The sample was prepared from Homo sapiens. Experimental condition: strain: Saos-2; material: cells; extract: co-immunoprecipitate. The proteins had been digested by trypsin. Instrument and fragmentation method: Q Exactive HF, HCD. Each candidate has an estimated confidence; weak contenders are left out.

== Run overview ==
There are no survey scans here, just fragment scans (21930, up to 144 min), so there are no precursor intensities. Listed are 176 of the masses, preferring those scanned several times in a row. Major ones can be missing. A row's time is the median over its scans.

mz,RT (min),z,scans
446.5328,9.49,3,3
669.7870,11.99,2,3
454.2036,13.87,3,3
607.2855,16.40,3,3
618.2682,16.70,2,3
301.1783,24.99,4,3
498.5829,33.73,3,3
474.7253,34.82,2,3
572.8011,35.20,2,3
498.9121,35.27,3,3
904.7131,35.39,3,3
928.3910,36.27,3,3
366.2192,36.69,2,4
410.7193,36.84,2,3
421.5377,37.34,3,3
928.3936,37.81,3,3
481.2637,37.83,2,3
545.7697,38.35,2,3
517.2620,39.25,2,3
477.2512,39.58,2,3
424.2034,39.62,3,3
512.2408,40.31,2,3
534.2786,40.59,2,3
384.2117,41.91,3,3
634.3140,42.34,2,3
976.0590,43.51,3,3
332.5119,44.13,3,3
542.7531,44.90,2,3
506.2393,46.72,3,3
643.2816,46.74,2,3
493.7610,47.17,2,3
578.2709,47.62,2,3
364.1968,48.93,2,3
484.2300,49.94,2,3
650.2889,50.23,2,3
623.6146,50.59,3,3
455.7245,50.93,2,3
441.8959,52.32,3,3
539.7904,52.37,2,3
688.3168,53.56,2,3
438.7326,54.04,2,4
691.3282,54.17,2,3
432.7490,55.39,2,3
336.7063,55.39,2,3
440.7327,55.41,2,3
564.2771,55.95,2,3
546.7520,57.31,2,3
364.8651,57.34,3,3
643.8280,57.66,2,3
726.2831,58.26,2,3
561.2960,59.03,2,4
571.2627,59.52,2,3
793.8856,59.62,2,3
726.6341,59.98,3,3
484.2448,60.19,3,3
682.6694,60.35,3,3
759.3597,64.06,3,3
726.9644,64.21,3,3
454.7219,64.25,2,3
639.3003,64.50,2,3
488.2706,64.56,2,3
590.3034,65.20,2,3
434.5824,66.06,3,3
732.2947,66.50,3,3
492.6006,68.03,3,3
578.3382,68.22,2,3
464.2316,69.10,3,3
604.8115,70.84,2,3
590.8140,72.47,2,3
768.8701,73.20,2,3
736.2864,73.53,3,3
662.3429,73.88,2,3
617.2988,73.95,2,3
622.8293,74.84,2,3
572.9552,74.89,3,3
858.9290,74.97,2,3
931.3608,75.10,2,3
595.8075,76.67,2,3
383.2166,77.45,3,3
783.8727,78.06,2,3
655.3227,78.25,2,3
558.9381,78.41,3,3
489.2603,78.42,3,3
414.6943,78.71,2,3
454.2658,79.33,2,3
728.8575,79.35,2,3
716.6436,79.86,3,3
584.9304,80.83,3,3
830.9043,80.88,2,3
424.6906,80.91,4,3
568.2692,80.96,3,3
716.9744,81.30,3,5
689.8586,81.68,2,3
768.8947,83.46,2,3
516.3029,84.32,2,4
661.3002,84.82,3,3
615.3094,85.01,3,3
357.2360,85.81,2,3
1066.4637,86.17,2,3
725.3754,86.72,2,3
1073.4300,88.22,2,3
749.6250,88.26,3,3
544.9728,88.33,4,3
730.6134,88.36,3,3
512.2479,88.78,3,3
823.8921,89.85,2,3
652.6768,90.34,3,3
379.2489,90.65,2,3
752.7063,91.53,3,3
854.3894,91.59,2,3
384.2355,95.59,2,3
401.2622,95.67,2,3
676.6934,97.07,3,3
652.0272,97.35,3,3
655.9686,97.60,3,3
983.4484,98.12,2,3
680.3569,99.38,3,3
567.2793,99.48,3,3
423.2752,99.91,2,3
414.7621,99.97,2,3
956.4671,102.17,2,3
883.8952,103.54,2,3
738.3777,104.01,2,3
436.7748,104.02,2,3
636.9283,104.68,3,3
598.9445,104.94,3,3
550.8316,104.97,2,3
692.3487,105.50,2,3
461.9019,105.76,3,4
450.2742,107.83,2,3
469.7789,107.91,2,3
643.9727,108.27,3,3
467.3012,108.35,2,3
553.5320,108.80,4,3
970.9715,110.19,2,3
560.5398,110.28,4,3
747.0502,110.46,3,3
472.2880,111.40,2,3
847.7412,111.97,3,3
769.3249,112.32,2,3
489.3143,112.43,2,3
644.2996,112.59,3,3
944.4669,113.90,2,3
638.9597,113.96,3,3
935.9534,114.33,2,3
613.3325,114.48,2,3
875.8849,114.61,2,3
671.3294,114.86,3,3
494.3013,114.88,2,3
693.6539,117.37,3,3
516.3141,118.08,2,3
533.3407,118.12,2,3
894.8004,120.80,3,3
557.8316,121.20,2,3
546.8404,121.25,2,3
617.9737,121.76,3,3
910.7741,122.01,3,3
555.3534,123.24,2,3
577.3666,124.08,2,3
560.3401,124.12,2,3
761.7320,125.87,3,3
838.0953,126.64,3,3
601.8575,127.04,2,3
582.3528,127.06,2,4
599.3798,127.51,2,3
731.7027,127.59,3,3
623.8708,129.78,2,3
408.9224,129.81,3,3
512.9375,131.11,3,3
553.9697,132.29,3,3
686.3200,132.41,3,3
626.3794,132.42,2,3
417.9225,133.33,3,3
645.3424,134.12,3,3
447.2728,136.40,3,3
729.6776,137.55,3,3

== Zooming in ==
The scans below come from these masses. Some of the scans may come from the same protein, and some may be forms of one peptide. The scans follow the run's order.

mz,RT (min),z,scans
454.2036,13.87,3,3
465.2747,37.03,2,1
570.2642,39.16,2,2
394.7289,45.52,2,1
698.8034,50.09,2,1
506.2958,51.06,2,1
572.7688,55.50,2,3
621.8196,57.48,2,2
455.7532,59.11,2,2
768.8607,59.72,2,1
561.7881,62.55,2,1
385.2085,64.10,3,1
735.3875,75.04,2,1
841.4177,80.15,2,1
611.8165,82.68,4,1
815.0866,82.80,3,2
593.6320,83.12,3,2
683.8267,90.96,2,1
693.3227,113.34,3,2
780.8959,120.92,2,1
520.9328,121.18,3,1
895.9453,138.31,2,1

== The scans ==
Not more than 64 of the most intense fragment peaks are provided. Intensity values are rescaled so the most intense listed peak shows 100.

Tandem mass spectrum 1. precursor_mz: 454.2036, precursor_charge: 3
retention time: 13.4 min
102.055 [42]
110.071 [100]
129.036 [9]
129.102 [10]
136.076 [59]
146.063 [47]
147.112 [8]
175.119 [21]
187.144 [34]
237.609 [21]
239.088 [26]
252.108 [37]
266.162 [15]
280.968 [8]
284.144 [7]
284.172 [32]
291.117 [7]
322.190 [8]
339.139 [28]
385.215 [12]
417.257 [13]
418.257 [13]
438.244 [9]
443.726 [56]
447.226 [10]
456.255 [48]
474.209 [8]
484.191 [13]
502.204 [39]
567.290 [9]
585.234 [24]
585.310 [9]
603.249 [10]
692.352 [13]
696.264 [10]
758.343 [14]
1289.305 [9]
Top hit: no peptide assigned

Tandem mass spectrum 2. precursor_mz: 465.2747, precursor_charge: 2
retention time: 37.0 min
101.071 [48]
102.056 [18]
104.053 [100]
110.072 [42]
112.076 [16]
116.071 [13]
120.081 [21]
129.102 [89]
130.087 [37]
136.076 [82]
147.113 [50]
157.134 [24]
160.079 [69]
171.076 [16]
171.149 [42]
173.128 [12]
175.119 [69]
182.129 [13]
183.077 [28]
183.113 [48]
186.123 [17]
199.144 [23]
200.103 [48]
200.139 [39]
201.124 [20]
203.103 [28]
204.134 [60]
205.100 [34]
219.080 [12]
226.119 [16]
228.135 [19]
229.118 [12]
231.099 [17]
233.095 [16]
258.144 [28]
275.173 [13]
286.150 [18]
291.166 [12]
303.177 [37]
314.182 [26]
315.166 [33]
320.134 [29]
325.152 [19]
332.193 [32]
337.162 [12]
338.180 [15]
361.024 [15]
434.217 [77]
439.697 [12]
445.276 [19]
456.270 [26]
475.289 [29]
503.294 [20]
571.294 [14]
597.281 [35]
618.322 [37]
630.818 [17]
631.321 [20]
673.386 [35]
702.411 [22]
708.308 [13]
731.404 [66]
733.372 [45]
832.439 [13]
Top hit: QVNITVQK [tentative, 55%]; none of these [tentative, 45%]
Protein: Very-long-chain (3R)-3-hydroxyacyl-CoA dehydratase 3 (HACD3, Q9P035), if the peptide is right
Peak annotations:
a1	101.071
y1-H2O	129.102
y1-NH3	130.087
y1	147.113
a2	200.139
b2	228.135
y2-NH3	258.144
y2	275.173
a3	314.182
b3-NH3	325.152
precursor-H2O++	456.270
y4	475.289
y6	702.411

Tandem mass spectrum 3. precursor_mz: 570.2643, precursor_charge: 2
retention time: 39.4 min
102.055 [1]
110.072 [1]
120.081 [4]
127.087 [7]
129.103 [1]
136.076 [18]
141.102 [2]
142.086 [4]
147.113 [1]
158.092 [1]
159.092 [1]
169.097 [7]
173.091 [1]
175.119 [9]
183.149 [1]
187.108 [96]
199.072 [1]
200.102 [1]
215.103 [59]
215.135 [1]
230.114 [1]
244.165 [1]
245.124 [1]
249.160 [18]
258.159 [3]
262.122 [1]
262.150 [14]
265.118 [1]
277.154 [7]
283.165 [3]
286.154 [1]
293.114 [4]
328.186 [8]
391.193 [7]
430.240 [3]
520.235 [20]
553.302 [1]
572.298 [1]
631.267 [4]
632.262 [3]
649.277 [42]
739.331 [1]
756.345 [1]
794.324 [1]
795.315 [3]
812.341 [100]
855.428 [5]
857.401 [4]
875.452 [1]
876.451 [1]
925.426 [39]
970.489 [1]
Top hit: DVIYEEESR [confident, 99%]
Protein: DNA-binding protein SATB2 (SATB2, Q9UPW6)
Peak annotations:
E immonium	102.055
Y immonium	136.076
y1-NH3	158.092
y1	175.119
a2	187.108
b2	215.103
y2-NH3	245.124
int(IY-CO)	249.160
y2	262.150
int(YE-CO)	265.118
int(IY)	277.154
int(YE)	293.114
b3	328.186
y3	391.193
y4	520.235
y5-H2O	631.267
y5	649.277
y6-H2O	794.324
y6-NH3	795.315
y6	812.341
y7	925.426

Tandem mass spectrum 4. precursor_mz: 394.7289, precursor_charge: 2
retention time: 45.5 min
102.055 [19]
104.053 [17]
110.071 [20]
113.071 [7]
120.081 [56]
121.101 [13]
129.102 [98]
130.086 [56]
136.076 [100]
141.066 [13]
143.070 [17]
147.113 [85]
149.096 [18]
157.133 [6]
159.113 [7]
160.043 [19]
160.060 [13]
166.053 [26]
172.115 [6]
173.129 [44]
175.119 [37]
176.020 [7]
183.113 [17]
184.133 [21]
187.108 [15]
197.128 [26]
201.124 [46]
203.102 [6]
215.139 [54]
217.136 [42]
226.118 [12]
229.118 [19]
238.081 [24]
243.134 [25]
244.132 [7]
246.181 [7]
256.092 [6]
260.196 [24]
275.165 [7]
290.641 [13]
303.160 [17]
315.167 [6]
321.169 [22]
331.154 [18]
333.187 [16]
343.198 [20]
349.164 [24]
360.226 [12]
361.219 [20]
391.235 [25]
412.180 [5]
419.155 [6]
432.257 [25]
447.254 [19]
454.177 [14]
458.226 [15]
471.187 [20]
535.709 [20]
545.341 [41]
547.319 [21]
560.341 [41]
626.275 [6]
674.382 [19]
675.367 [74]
Top hit: LDISNVK [tentative, 60%]; IDISNVK [doubtful, 35%]
Protein: ATP-dependent RNA helicase DDX3X (DDX3X, O00571) (or a close relative)
Peak annotations under the best match:
y1-H2O	129.102
y1-NH3	130.086
y1	147.113
a2	201.124
b2	229.118
y2	246.181
int(ISN)	315.167
y3-NH3	343.198
y3	360.226
y4	447.254
y5	560.341
y6	675.367

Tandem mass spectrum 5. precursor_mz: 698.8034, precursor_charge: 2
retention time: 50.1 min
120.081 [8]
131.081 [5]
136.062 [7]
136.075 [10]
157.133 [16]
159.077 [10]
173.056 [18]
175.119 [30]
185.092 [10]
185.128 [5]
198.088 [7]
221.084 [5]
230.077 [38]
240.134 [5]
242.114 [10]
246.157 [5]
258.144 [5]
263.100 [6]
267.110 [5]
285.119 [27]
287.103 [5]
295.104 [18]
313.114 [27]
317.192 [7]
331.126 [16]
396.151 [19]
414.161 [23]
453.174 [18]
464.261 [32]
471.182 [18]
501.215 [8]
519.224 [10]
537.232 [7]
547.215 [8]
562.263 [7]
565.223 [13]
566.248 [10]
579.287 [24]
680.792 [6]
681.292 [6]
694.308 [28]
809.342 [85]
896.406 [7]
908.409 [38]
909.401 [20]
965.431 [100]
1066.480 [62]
Top hit: not identified

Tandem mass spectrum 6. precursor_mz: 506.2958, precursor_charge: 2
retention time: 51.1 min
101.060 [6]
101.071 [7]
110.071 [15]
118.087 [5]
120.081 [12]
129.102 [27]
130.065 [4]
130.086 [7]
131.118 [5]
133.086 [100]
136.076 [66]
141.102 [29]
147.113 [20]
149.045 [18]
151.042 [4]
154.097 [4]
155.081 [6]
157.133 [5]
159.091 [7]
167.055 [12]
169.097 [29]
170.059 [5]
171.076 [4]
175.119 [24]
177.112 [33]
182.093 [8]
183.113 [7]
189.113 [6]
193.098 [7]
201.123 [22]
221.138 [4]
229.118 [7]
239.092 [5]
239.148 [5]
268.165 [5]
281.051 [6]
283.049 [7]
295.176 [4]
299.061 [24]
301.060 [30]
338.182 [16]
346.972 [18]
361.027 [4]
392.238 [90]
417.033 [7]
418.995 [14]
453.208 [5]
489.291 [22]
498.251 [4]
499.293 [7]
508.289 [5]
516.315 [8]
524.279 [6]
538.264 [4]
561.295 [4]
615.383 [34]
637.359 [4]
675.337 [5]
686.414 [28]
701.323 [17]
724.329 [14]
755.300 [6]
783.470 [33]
Top hit: LDPAVQQLK [fairly confident, 90%]
Protein: Keratin, type II cytoskeletal 80 (KRT80, Q6KB66) (or a close relative), a common contaminant
Peak annotations:
Q immonium	101.071
y1-H2O	129.102
y1-NH3	130.086
y1	147.113
a2	201.123
b2	229.118
int(PAV)	268.165
y7++	392.238
y4	516.315
int(PAVQQ)	524.279
y5	615.383
y6	686.414
y7	783.470

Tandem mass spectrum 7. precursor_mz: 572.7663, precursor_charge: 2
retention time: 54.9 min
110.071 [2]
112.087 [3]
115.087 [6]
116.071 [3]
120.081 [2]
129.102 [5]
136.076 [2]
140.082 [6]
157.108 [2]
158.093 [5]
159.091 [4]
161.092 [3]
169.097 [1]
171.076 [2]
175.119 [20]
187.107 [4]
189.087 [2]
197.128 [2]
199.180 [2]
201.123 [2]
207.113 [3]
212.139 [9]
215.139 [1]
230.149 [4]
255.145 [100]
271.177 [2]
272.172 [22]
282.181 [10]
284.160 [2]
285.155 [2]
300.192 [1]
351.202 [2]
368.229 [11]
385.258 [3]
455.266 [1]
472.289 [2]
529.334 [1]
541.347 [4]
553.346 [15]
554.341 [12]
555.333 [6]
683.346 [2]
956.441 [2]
Top hit: STSGEGFQFGK [tentative, 55%]; none of these [tentative, 45%]
Protein: E3 SUMO-protein ligase RanBP2 (RANBP2, P49792) (or a close relative), if the peptide is right
Peak annotations:
F immonium	120.081
y1-H2O	129.102
a2	161.092
b2-H2O	171.076
y2-NH3	187.107
b2	189.087
y3	351.202
y6	683.346
y9	956.441

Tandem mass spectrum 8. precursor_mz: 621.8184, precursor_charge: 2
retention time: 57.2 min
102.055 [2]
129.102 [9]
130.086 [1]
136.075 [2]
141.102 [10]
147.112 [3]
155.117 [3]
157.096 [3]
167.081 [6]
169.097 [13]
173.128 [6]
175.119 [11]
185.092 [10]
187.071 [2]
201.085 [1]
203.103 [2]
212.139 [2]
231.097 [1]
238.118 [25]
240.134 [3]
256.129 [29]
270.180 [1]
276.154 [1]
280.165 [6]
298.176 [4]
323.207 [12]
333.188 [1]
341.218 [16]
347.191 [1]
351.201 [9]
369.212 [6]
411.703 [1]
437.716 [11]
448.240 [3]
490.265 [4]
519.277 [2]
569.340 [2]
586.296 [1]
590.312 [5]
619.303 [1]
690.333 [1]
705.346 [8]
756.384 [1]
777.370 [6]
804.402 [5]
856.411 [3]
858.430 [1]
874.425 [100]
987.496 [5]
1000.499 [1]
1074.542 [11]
Top hit: APSLPNTSEAQK [confident, 99%]
Protein: Probable ATP-dependent RNA helicase DDX10 (DDX10, Q13206)
Peak annotations:
E immonium	102.055
y1-H2O	129.102
y1-NH3	130.086
a2	141.102
y1	147.112
int(PS-CO)	157.096
int(PS-H2O)	167.081
b2	169.097
int(PS)	185.092
int(EA)	201.085
b3-H2O	238.118
b3	256.129
int(PSL-H2O)	280.165
int(PSL)	298.176
a4	341.218
b4-H2O	351.201
b4	369.212
y8++	437.716
y11++	586.296
y7	777.370
y8-H2O	856.411
y8	874.425
y9	987.496
y10	1074.542

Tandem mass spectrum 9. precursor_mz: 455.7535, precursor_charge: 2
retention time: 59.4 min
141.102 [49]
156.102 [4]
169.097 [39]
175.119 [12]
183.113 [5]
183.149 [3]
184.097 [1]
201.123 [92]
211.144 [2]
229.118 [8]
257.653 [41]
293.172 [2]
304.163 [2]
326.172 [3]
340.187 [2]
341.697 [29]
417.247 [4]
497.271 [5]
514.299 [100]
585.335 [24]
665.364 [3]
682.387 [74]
Top hit: DLPAPIER [fairly confident, 95%]
Peak annotations:
int(PA-CO)	141.102
int(PA)	169.097
y1	175.119
int(LP-CO)	183.149
a2	201.123
int(LP)	211.144
b2	229.118
y4++	257.653
y5++	293.172
y2	304.163
b3	326.172
int(PIE)	340.187
y6++	341.697
y3	417.247
y4-NH3	497.271
y4	514.299
y5	585.335
y6-NH3	665.364
y6	682.387

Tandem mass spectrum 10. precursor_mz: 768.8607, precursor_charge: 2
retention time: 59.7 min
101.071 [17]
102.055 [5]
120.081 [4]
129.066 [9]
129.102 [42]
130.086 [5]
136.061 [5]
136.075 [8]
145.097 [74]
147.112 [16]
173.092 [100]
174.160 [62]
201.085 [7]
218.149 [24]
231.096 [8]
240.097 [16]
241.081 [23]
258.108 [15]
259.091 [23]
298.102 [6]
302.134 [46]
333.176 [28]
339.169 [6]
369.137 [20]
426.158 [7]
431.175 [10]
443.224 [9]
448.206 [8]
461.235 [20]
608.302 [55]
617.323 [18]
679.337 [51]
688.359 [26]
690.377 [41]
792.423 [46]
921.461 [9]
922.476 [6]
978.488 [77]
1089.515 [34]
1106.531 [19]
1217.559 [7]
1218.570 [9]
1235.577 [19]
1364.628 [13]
Top hit: TAEEQGELAFQDAK [confident, 99%]
Protein: Keratin, type II cytoskeletal 80 (KRT80, Q6KB66) (or a close relative), a common contaminant
Peak annotations:
Q immonium	101.071
E immonium	102.055
F immonium	120.081
y1-H2O	129.102
y1-NH3	130.086
a2	145.097
y1	147.112
b2	173.092
int(AE)	201.085
y2	218.149
int(EE-CO)	231.096
int(EQ-H2O)	240.097
int(EE-H2O)	241.081
int(EQ)	258.108
int(EE)	259.091
b3	302.134
y3	333.176
b4	431.175
y4-H2O	443.224
y4	461.235
y5	608.302
y6	679.337
y7	792.423
y8	921.461
y9	978.488
y10-NH3	1089.515
y11-NH3	1218.570
y11	1235.577
y12	1364.628

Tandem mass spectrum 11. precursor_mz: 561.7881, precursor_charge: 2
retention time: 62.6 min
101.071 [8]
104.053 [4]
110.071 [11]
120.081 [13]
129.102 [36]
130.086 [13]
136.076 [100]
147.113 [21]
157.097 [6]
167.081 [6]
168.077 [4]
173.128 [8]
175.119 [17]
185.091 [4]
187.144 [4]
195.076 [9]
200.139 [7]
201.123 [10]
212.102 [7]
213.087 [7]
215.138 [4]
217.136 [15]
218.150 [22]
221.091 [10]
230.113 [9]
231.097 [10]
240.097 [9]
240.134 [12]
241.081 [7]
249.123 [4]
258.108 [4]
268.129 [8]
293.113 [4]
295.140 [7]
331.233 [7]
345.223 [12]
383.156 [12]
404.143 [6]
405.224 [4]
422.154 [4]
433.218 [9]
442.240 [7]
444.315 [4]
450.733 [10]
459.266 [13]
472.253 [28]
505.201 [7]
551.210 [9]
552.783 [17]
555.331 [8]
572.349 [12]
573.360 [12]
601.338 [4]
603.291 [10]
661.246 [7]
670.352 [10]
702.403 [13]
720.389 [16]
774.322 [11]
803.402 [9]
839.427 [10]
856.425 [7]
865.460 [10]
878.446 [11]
Top hit: unidentified

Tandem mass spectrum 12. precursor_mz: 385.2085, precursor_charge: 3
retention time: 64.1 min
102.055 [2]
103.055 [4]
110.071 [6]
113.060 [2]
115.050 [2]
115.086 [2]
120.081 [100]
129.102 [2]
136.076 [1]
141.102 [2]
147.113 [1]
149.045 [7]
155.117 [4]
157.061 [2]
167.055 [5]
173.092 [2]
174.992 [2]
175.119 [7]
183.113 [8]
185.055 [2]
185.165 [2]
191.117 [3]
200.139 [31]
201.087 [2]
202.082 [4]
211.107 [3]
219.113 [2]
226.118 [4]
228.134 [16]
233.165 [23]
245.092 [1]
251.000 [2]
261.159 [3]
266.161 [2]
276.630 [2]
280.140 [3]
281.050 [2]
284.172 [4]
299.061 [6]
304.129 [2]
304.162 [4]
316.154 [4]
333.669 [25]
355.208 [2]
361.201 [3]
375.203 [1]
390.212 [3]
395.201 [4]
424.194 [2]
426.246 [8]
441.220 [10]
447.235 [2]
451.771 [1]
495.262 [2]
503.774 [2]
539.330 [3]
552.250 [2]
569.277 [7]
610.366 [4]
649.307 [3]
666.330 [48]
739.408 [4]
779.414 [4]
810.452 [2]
Top hit: FLNLPQHER [confident, 99%]
Protein: DNA-binding protein SATB2 (SATB2, Q9UPW6)
Peak annotations:
E immonium	102.055
H immonium	110.071
F immonium	120.081
y1	175.119
int(LN-CO)	200.139
int(PQ)	226.118
int(LN)	228.134
a2	233.165
b2	261.159
y4-NH3++	276.630
y2	304.162
y5++	333.669
b3	375.203
y6++	390.212
y3-NH3	424.194
y3	441.220
y7++	447.235
y8-NH3++	495.262
y8++	503.774
y4-NH3	552.250
y4	569.277
y5-NH3	649.307
y5	666.330
y6	779.414

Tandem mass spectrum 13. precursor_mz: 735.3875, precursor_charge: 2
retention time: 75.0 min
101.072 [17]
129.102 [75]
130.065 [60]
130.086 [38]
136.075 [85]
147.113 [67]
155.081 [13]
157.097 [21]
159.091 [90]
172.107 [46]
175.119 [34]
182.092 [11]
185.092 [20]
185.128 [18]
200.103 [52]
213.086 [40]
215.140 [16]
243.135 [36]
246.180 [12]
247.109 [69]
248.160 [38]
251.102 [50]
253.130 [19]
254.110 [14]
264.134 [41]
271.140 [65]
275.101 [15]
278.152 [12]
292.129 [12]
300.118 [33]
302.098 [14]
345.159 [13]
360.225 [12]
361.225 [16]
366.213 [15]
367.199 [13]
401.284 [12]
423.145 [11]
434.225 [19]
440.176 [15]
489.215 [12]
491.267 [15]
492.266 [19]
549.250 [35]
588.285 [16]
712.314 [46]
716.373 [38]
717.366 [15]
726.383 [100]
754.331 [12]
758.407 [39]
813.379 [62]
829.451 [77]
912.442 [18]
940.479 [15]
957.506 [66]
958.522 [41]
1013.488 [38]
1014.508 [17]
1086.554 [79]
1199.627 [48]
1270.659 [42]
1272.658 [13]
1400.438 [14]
Top hit: unidentified

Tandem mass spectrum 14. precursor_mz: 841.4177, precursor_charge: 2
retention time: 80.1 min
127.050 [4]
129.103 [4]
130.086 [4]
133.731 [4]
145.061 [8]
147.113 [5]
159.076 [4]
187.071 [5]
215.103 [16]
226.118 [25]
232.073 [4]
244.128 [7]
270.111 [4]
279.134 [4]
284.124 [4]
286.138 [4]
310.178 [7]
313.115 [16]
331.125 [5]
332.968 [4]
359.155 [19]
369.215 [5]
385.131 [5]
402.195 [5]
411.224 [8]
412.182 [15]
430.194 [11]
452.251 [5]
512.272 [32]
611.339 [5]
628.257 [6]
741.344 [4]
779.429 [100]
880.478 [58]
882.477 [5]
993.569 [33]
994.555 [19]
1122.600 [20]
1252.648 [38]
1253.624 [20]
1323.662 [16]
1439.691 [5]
Top hit: KDDGGSEITNYILEK [confident, 99%]
Protein: Isoform 12 of Titin (TTN, Q8WZ42-12) (or a close relative)
Peak annotations:
int(GS-H2O)	127.050
y1-H2O	129.103
y1-NH3	130.086
int(GS)	145.061
y1	147.113
b2-H2O	226.118
b2	244.128
int(GGSE)	331.125
b3	359.155
y6	779.429
y7	880.478
y8	993.569
y9	1122.600
y12	1323.662

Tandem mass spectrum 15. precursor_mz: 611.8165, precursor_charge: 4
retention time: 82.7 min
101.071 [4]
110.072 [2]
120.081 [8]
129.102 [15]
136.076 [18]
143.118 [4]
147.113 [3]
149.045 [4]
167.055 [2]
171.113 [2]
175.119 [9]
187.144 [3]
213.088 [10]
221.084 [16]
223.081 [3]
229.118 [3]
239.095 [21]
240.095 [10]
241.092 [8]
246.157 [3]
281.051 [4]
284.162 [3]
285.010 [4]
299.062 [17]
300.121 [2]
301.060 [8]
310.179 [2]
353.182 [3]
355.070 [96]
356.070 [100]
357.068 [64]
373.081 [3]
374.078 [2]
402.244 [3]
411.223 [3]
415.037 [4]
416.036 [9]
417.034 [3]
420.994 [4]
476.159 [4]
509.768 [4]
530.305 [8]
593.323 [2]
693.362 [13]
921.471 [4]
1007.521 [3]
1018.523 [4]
Top hit: AVKPEPTNSSVEVSPDIYQQVR isolated at M+1 [fairly confident, 85%]; none of these [doubtful, 15%]
Protein: DNA-binding protein SATB2 (SATB2, Q9UPW6)
Peak annotations:
Q immonium	101.071
Y immonium	136.076
a2	143.118
b2	171.113
y1	175.119
y3	402.244
y8++	509.768
y4	530.305
y5	693.362
y7	921.471
y8	1018.523

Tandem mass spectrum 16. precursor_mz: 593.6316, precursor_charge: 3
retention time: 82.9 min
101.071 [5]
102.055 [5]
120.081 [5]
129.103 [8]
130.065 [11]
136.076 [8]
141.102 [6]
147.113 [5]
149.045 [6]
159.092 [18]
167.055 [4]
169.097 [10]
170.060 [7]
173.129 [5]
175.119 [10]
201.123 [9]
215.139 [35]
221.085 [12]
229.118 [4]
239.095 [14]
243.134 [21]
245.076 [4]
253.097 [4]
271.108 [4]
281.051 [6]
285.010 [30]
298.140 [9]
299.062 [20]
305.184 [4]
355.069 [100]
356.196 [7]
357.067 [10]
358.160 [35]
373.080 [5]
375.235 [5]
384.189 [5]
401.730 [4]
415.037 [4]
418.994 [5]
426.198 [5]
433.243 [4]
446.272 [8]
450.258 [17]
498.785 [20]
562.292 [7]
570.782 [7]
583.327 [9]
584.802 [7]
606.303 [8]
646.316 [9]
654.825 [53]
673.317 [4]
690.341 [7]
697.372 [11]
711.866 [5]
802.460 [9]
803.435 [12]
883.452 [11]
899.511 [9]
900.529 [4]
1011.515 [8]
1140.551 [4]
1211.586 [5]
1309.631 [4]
Top hit: LEDLPAEQWNHATVR [confident, 99%]
Protein: DNA-binding protein SATB2 (SATB2, Q9UPW6)
Peak annotations:
Q immonium	101.071
E immonium	102.055
W immonium	159.092
y1	175.119
a2	215.139
b2	243.134
int(PAE)	298.140
b3	358.160
y3	375.235
int(PAEQ)	426.198
y4	446.272
y9++	570.782
y5	583.327
y10++	606.303
y11-NH3++	646.316
y11++	654.825
y6	697.372
y7	883.452
y8	1011.515
y9	1140.551
y10	1211.586

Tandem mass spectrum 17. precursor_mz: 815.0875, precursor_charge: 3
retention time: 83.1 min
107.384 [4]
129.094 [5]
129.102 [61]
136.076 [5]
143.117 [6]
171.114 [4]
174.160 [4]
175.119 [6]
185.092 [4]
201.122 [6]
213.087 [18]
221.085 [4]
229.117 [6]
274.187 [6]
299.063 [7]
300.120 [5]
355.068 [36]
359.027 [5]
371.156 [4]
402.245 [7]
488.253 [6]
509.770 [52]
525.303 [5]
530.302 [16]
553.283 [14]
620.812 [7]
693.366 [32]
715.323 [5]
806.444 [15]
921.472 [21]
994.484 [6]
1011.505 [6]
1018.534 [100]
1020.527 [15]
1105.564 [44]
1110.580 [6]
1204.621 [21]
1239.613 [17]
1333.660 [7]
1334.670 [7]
Top hit: AVKPEPTNSSVEVSPDIYQQVR [confident, 99%]
Protein: DNA-binding protein SATB2 (SATB2, Q9UPW6)
Peak annotations:
Y immonium	136.076
a2	143.117
b2	171.114
y1	175.119
int(SP)	185.092
int(VE-CO)	201.122
int(PD)	213.087
int(VE)	229.117
y2	274.187
int(SPD)	300.120
y3	402.245
y8++	509.770
b5	525.303
y4	530.302
y9++	553.283
y5	693.366
y6	806.444
y7	921.472
b10-NH3	994.484
b10	1011.505
y8	1018.534
y9	1105.564
b11	1110.580
y10	1204.621
b12	1239.613
y11	1333.660
y11 M+1	1334.670

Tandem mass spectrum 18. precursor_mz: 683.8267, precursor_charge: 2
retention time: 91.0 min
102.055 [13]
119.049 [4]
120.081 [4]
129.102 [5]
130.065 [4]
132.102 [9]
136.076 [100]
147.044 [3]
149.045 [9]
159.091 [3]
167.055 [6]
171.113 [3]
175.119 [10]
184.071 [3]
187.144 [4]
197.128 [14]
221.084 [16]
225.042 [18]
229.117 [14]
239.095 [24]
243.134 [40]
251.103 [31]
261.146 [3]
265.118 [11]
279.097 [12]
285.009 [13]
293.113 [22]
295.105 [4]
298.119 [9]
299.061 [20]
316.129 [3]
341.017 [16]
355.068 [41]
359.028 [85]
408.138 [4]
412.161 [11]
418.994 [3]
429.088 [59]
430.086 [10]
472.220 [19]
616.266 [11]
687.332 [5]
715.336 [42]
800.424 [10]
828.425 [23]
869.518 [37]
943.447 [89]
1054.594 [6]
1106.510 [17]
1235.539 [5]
Top hit: RAEDGSVIDYEL [confident, 99%]
Protein: Annexin A2 (ANXA2, P07355) (or a close relative)
Peak annotations:
E immonium	102.055
y1	132.102
Y immonium	136.076
y2-H2O	243.134
y2	261.146
int(DYE)	408.138
b4	472.220
b6	616.266
b7	715.336
a8	800.424
b8	828.425
b9	943.447
b10	1106.510
b11	1235.539

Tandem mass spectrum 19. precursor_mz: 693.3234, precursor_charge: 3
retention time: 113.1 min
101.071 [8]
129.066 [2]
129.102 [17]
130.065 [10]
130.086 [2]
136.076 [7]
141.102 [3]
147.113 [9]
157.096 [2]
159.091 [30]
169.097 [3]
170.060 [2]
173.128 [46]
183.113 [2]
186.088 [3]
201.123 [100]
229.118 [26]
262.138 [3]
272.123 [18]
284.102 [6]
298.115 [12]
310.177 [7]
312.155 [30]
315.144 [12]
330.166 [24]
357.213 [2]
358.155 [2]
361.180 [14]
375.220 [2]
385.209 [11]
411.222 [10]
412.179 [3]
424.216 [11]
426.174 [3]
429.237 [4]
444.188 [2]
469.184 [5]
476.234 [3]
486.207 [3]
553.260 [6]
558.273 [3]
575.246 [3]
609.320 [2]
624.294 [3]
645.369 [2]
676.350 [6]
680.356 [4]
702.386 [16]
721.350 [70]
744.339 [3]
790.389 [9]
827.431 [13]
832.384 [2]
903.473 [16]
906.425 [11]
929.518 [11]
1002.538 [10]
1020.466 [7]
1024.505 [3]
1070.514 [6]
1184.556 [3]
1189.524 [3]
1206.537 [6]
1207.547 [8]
Top hit: DITVEWQWNGQPAENYK [confident, 99%]
Peak annotations:
Q immonium	101.071
y1-H2O	129.102
y1-NH3	130.086
Y immonium	136.076
int(PA-CO)	141.102
y1	147.113
W immonium	159.091
int(PA)	169.097
int(GQ)	186.088
a2	201.123
b2	229.118
y2	310.177
b3-H2O	312.155
int(WQ)	315.144
b3	330.166
y6++	361.180
b4-H2O	411.222
int(PAEN)	412.179
y3	424.216
int(EWQ-H2O)	426.174
b4	429.237
int(EWQ)	444.188
int(QWNG)	486.207
y4	553.260
b5	558.273
int(PAENY)	575.246
y5	624.294
y6	721.350
y7-NH3	832.384
y8	906.425
y9	1020.466
y10-NH3	1189.524
y10	1206.537
y10 M+1	1207.547

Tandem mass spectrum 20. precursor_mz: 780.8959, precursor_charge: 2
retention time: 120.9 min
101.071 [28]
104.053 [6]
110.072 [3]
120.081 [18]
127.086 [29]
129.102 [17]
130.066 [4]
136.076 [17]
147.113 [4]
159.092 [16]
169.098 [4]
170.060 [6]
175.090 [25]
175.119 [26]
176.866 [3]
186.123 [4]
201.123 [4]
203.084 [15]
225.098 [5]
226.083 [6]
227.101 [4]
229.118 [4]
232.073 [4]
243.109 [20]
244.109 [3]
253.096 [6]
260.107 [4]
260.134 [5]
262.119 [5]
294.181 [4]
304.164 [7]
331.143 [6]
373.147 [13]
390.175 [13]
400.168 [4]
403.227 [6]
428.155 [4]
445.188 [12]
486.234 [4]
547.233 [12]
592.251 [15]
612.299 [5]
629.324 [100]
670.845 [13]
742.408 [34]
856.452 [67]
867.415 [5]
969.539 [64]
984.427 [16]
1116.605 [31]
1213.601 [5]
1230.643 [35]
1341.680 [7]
Top hit: AMQNFLNLPEVER [confident, 99%]
Protein: DNA-binding protein SATB2 (SATB2, Q9UPW6)
Peak annotations:
Q immonium	101.071
M immonium	104.053
F immonium	120.081
a2	175.090
y1	175.119
int(EV-CO)	201.123
b2	203.084
int(PE)	227.101
int(EV)	229.118
int(QN)	243.109
int(MQ)	260.107
int(NF)	262.119
y2	304.164
b3	331.143
int(QNF)	390.175
y3	403.227
b4-NH3	428.155
b4	445.188
b5	592.251
y5-NH3	612.299
y5	629.324
y11-H2O++	670.845
y6	742.408
y7	856.452
y8	969.539
y9	1116.605
y10	1230.643
y11-NH3	1341.680

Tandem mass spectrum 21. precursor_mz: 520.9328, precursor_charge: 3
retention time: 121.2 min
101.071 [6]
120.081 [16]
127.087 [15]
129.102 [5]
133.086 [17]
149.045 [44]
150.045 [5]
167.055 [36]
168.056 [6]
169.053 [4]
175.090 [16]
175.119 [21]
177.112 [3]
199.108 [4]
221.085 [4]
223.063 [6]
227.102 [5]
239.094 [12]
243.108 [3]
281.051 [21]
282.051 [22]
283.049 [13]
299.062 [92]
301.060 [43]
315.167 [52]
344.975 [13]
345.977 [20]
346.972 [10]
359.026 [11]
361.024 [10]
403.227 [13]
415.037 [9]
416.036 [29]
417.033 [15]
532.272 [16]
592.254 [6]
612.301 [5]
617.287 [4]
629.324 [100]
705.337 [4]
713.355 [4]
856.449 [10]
Same neutral mass as scan 20, at another charge and at about the same time. Recurring here: scan 20's b5, y1, y3, y5 and y7.
Top hit: AMQNFLNLPEVER [confident, 99%]
Protein: DNA-binding protein SATB2 (SATB2, Q9UPW6)
Peak annotations:
Q immonium	101.071
F immonium	120.081
a2	175.090
y1	175.119
y5++	315.167
y3	403.227
y4	532.272
b5	592.254
y5-NH3	612.301
y5	629.324
b6	705.337
y7	856.449

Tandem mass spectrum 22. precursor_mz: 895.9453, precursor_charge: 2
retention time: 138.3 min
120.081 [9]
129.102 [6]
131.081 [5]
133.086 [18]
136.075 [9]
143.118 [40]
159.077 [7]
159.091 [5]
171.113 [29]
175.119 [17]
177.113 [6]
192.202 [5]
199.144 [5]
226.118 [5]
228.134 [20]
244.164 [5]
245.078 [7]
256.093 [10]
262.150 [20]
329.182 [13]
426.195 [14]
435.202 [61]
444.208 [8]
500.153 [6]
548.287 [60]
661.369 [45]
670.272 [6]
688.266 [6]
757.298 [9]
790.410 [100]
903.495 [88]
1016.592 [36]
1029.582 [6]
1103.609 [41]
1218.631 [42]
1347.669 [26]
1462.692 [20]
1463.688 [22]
Top hit: unidentified

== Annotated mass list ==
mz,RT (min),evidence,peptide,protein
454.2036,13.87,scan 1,not assigned,-
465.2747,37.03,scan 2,QVNITVQK (uncertain),"HACD3, if the peptide is right"
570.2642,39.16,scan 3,DVIYEEESR,SATB2
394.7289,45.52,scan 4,LDISNVK (I or L uncertain),DDX3X (or a close relative)
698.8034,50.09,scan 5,not assigned,-
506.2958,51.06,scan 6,LDPAVQQLK,"KRT80 (or a close relative), a contaminant"
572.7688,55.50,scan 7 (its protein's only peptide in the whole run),STSGEGFQFGK (uncertain),"RANBP2 (or a close relative), if the peptide is right (rests on one peptide)"
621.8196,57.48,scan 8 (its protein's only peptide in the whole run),APSLPNTSEAQK,DDX10 (rests on one peptide)
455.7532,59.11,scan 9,DLPAPIER,-
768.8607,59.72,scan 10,TAEEQGELAFQDAK,"KRT80 (or a close relative), a contaminant"
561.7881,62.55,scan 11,not assigned,-
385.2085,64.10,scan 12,FLNLPQHER,SATB2
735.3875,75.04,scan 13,not assigned,-
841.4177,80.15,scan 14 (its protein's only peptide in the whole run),KDDGGSEITNYILEK,TTN (or a close relative) (rests on one peptide)
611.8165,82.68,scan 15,AVKPEPTNSSVEVSPDIYQQVR isolated at M+1,SATB2
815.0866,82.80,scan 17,AVKPEPTNSSVEVSPDIYQQVR,SATB2
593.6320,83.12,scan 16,LEDLPAEQWNHATVR,SATB2
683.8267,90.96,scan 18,RAEDGSVIDYEL,ANXA2 (or a close relative)
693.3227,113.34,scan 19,DITVEWQWNGQPAENYK,-
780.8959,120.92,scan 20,AMQNFLNLPEVER,SATB2
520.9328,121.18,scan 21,AMQNFLNLPEVER,SATB2
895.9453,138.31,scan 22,not assigned,-

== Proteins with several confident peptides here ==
- Scans 3, 12, 15, 16, 17, 20 and 21: 5 peptides of DNA-binding protein SATB2 (SATB2, Q9UPW6). These scans cover residues 162-176, 348-369, 417-429 and 544-561 of its 733 residues.
- Scans 6 and 10: 2 peptides of Keratin, type II cytoskeletal 80 (KRT80, Q6KB66), a common contaminant. These scans cover residues 72-80 and 329-342 of its 452 residues.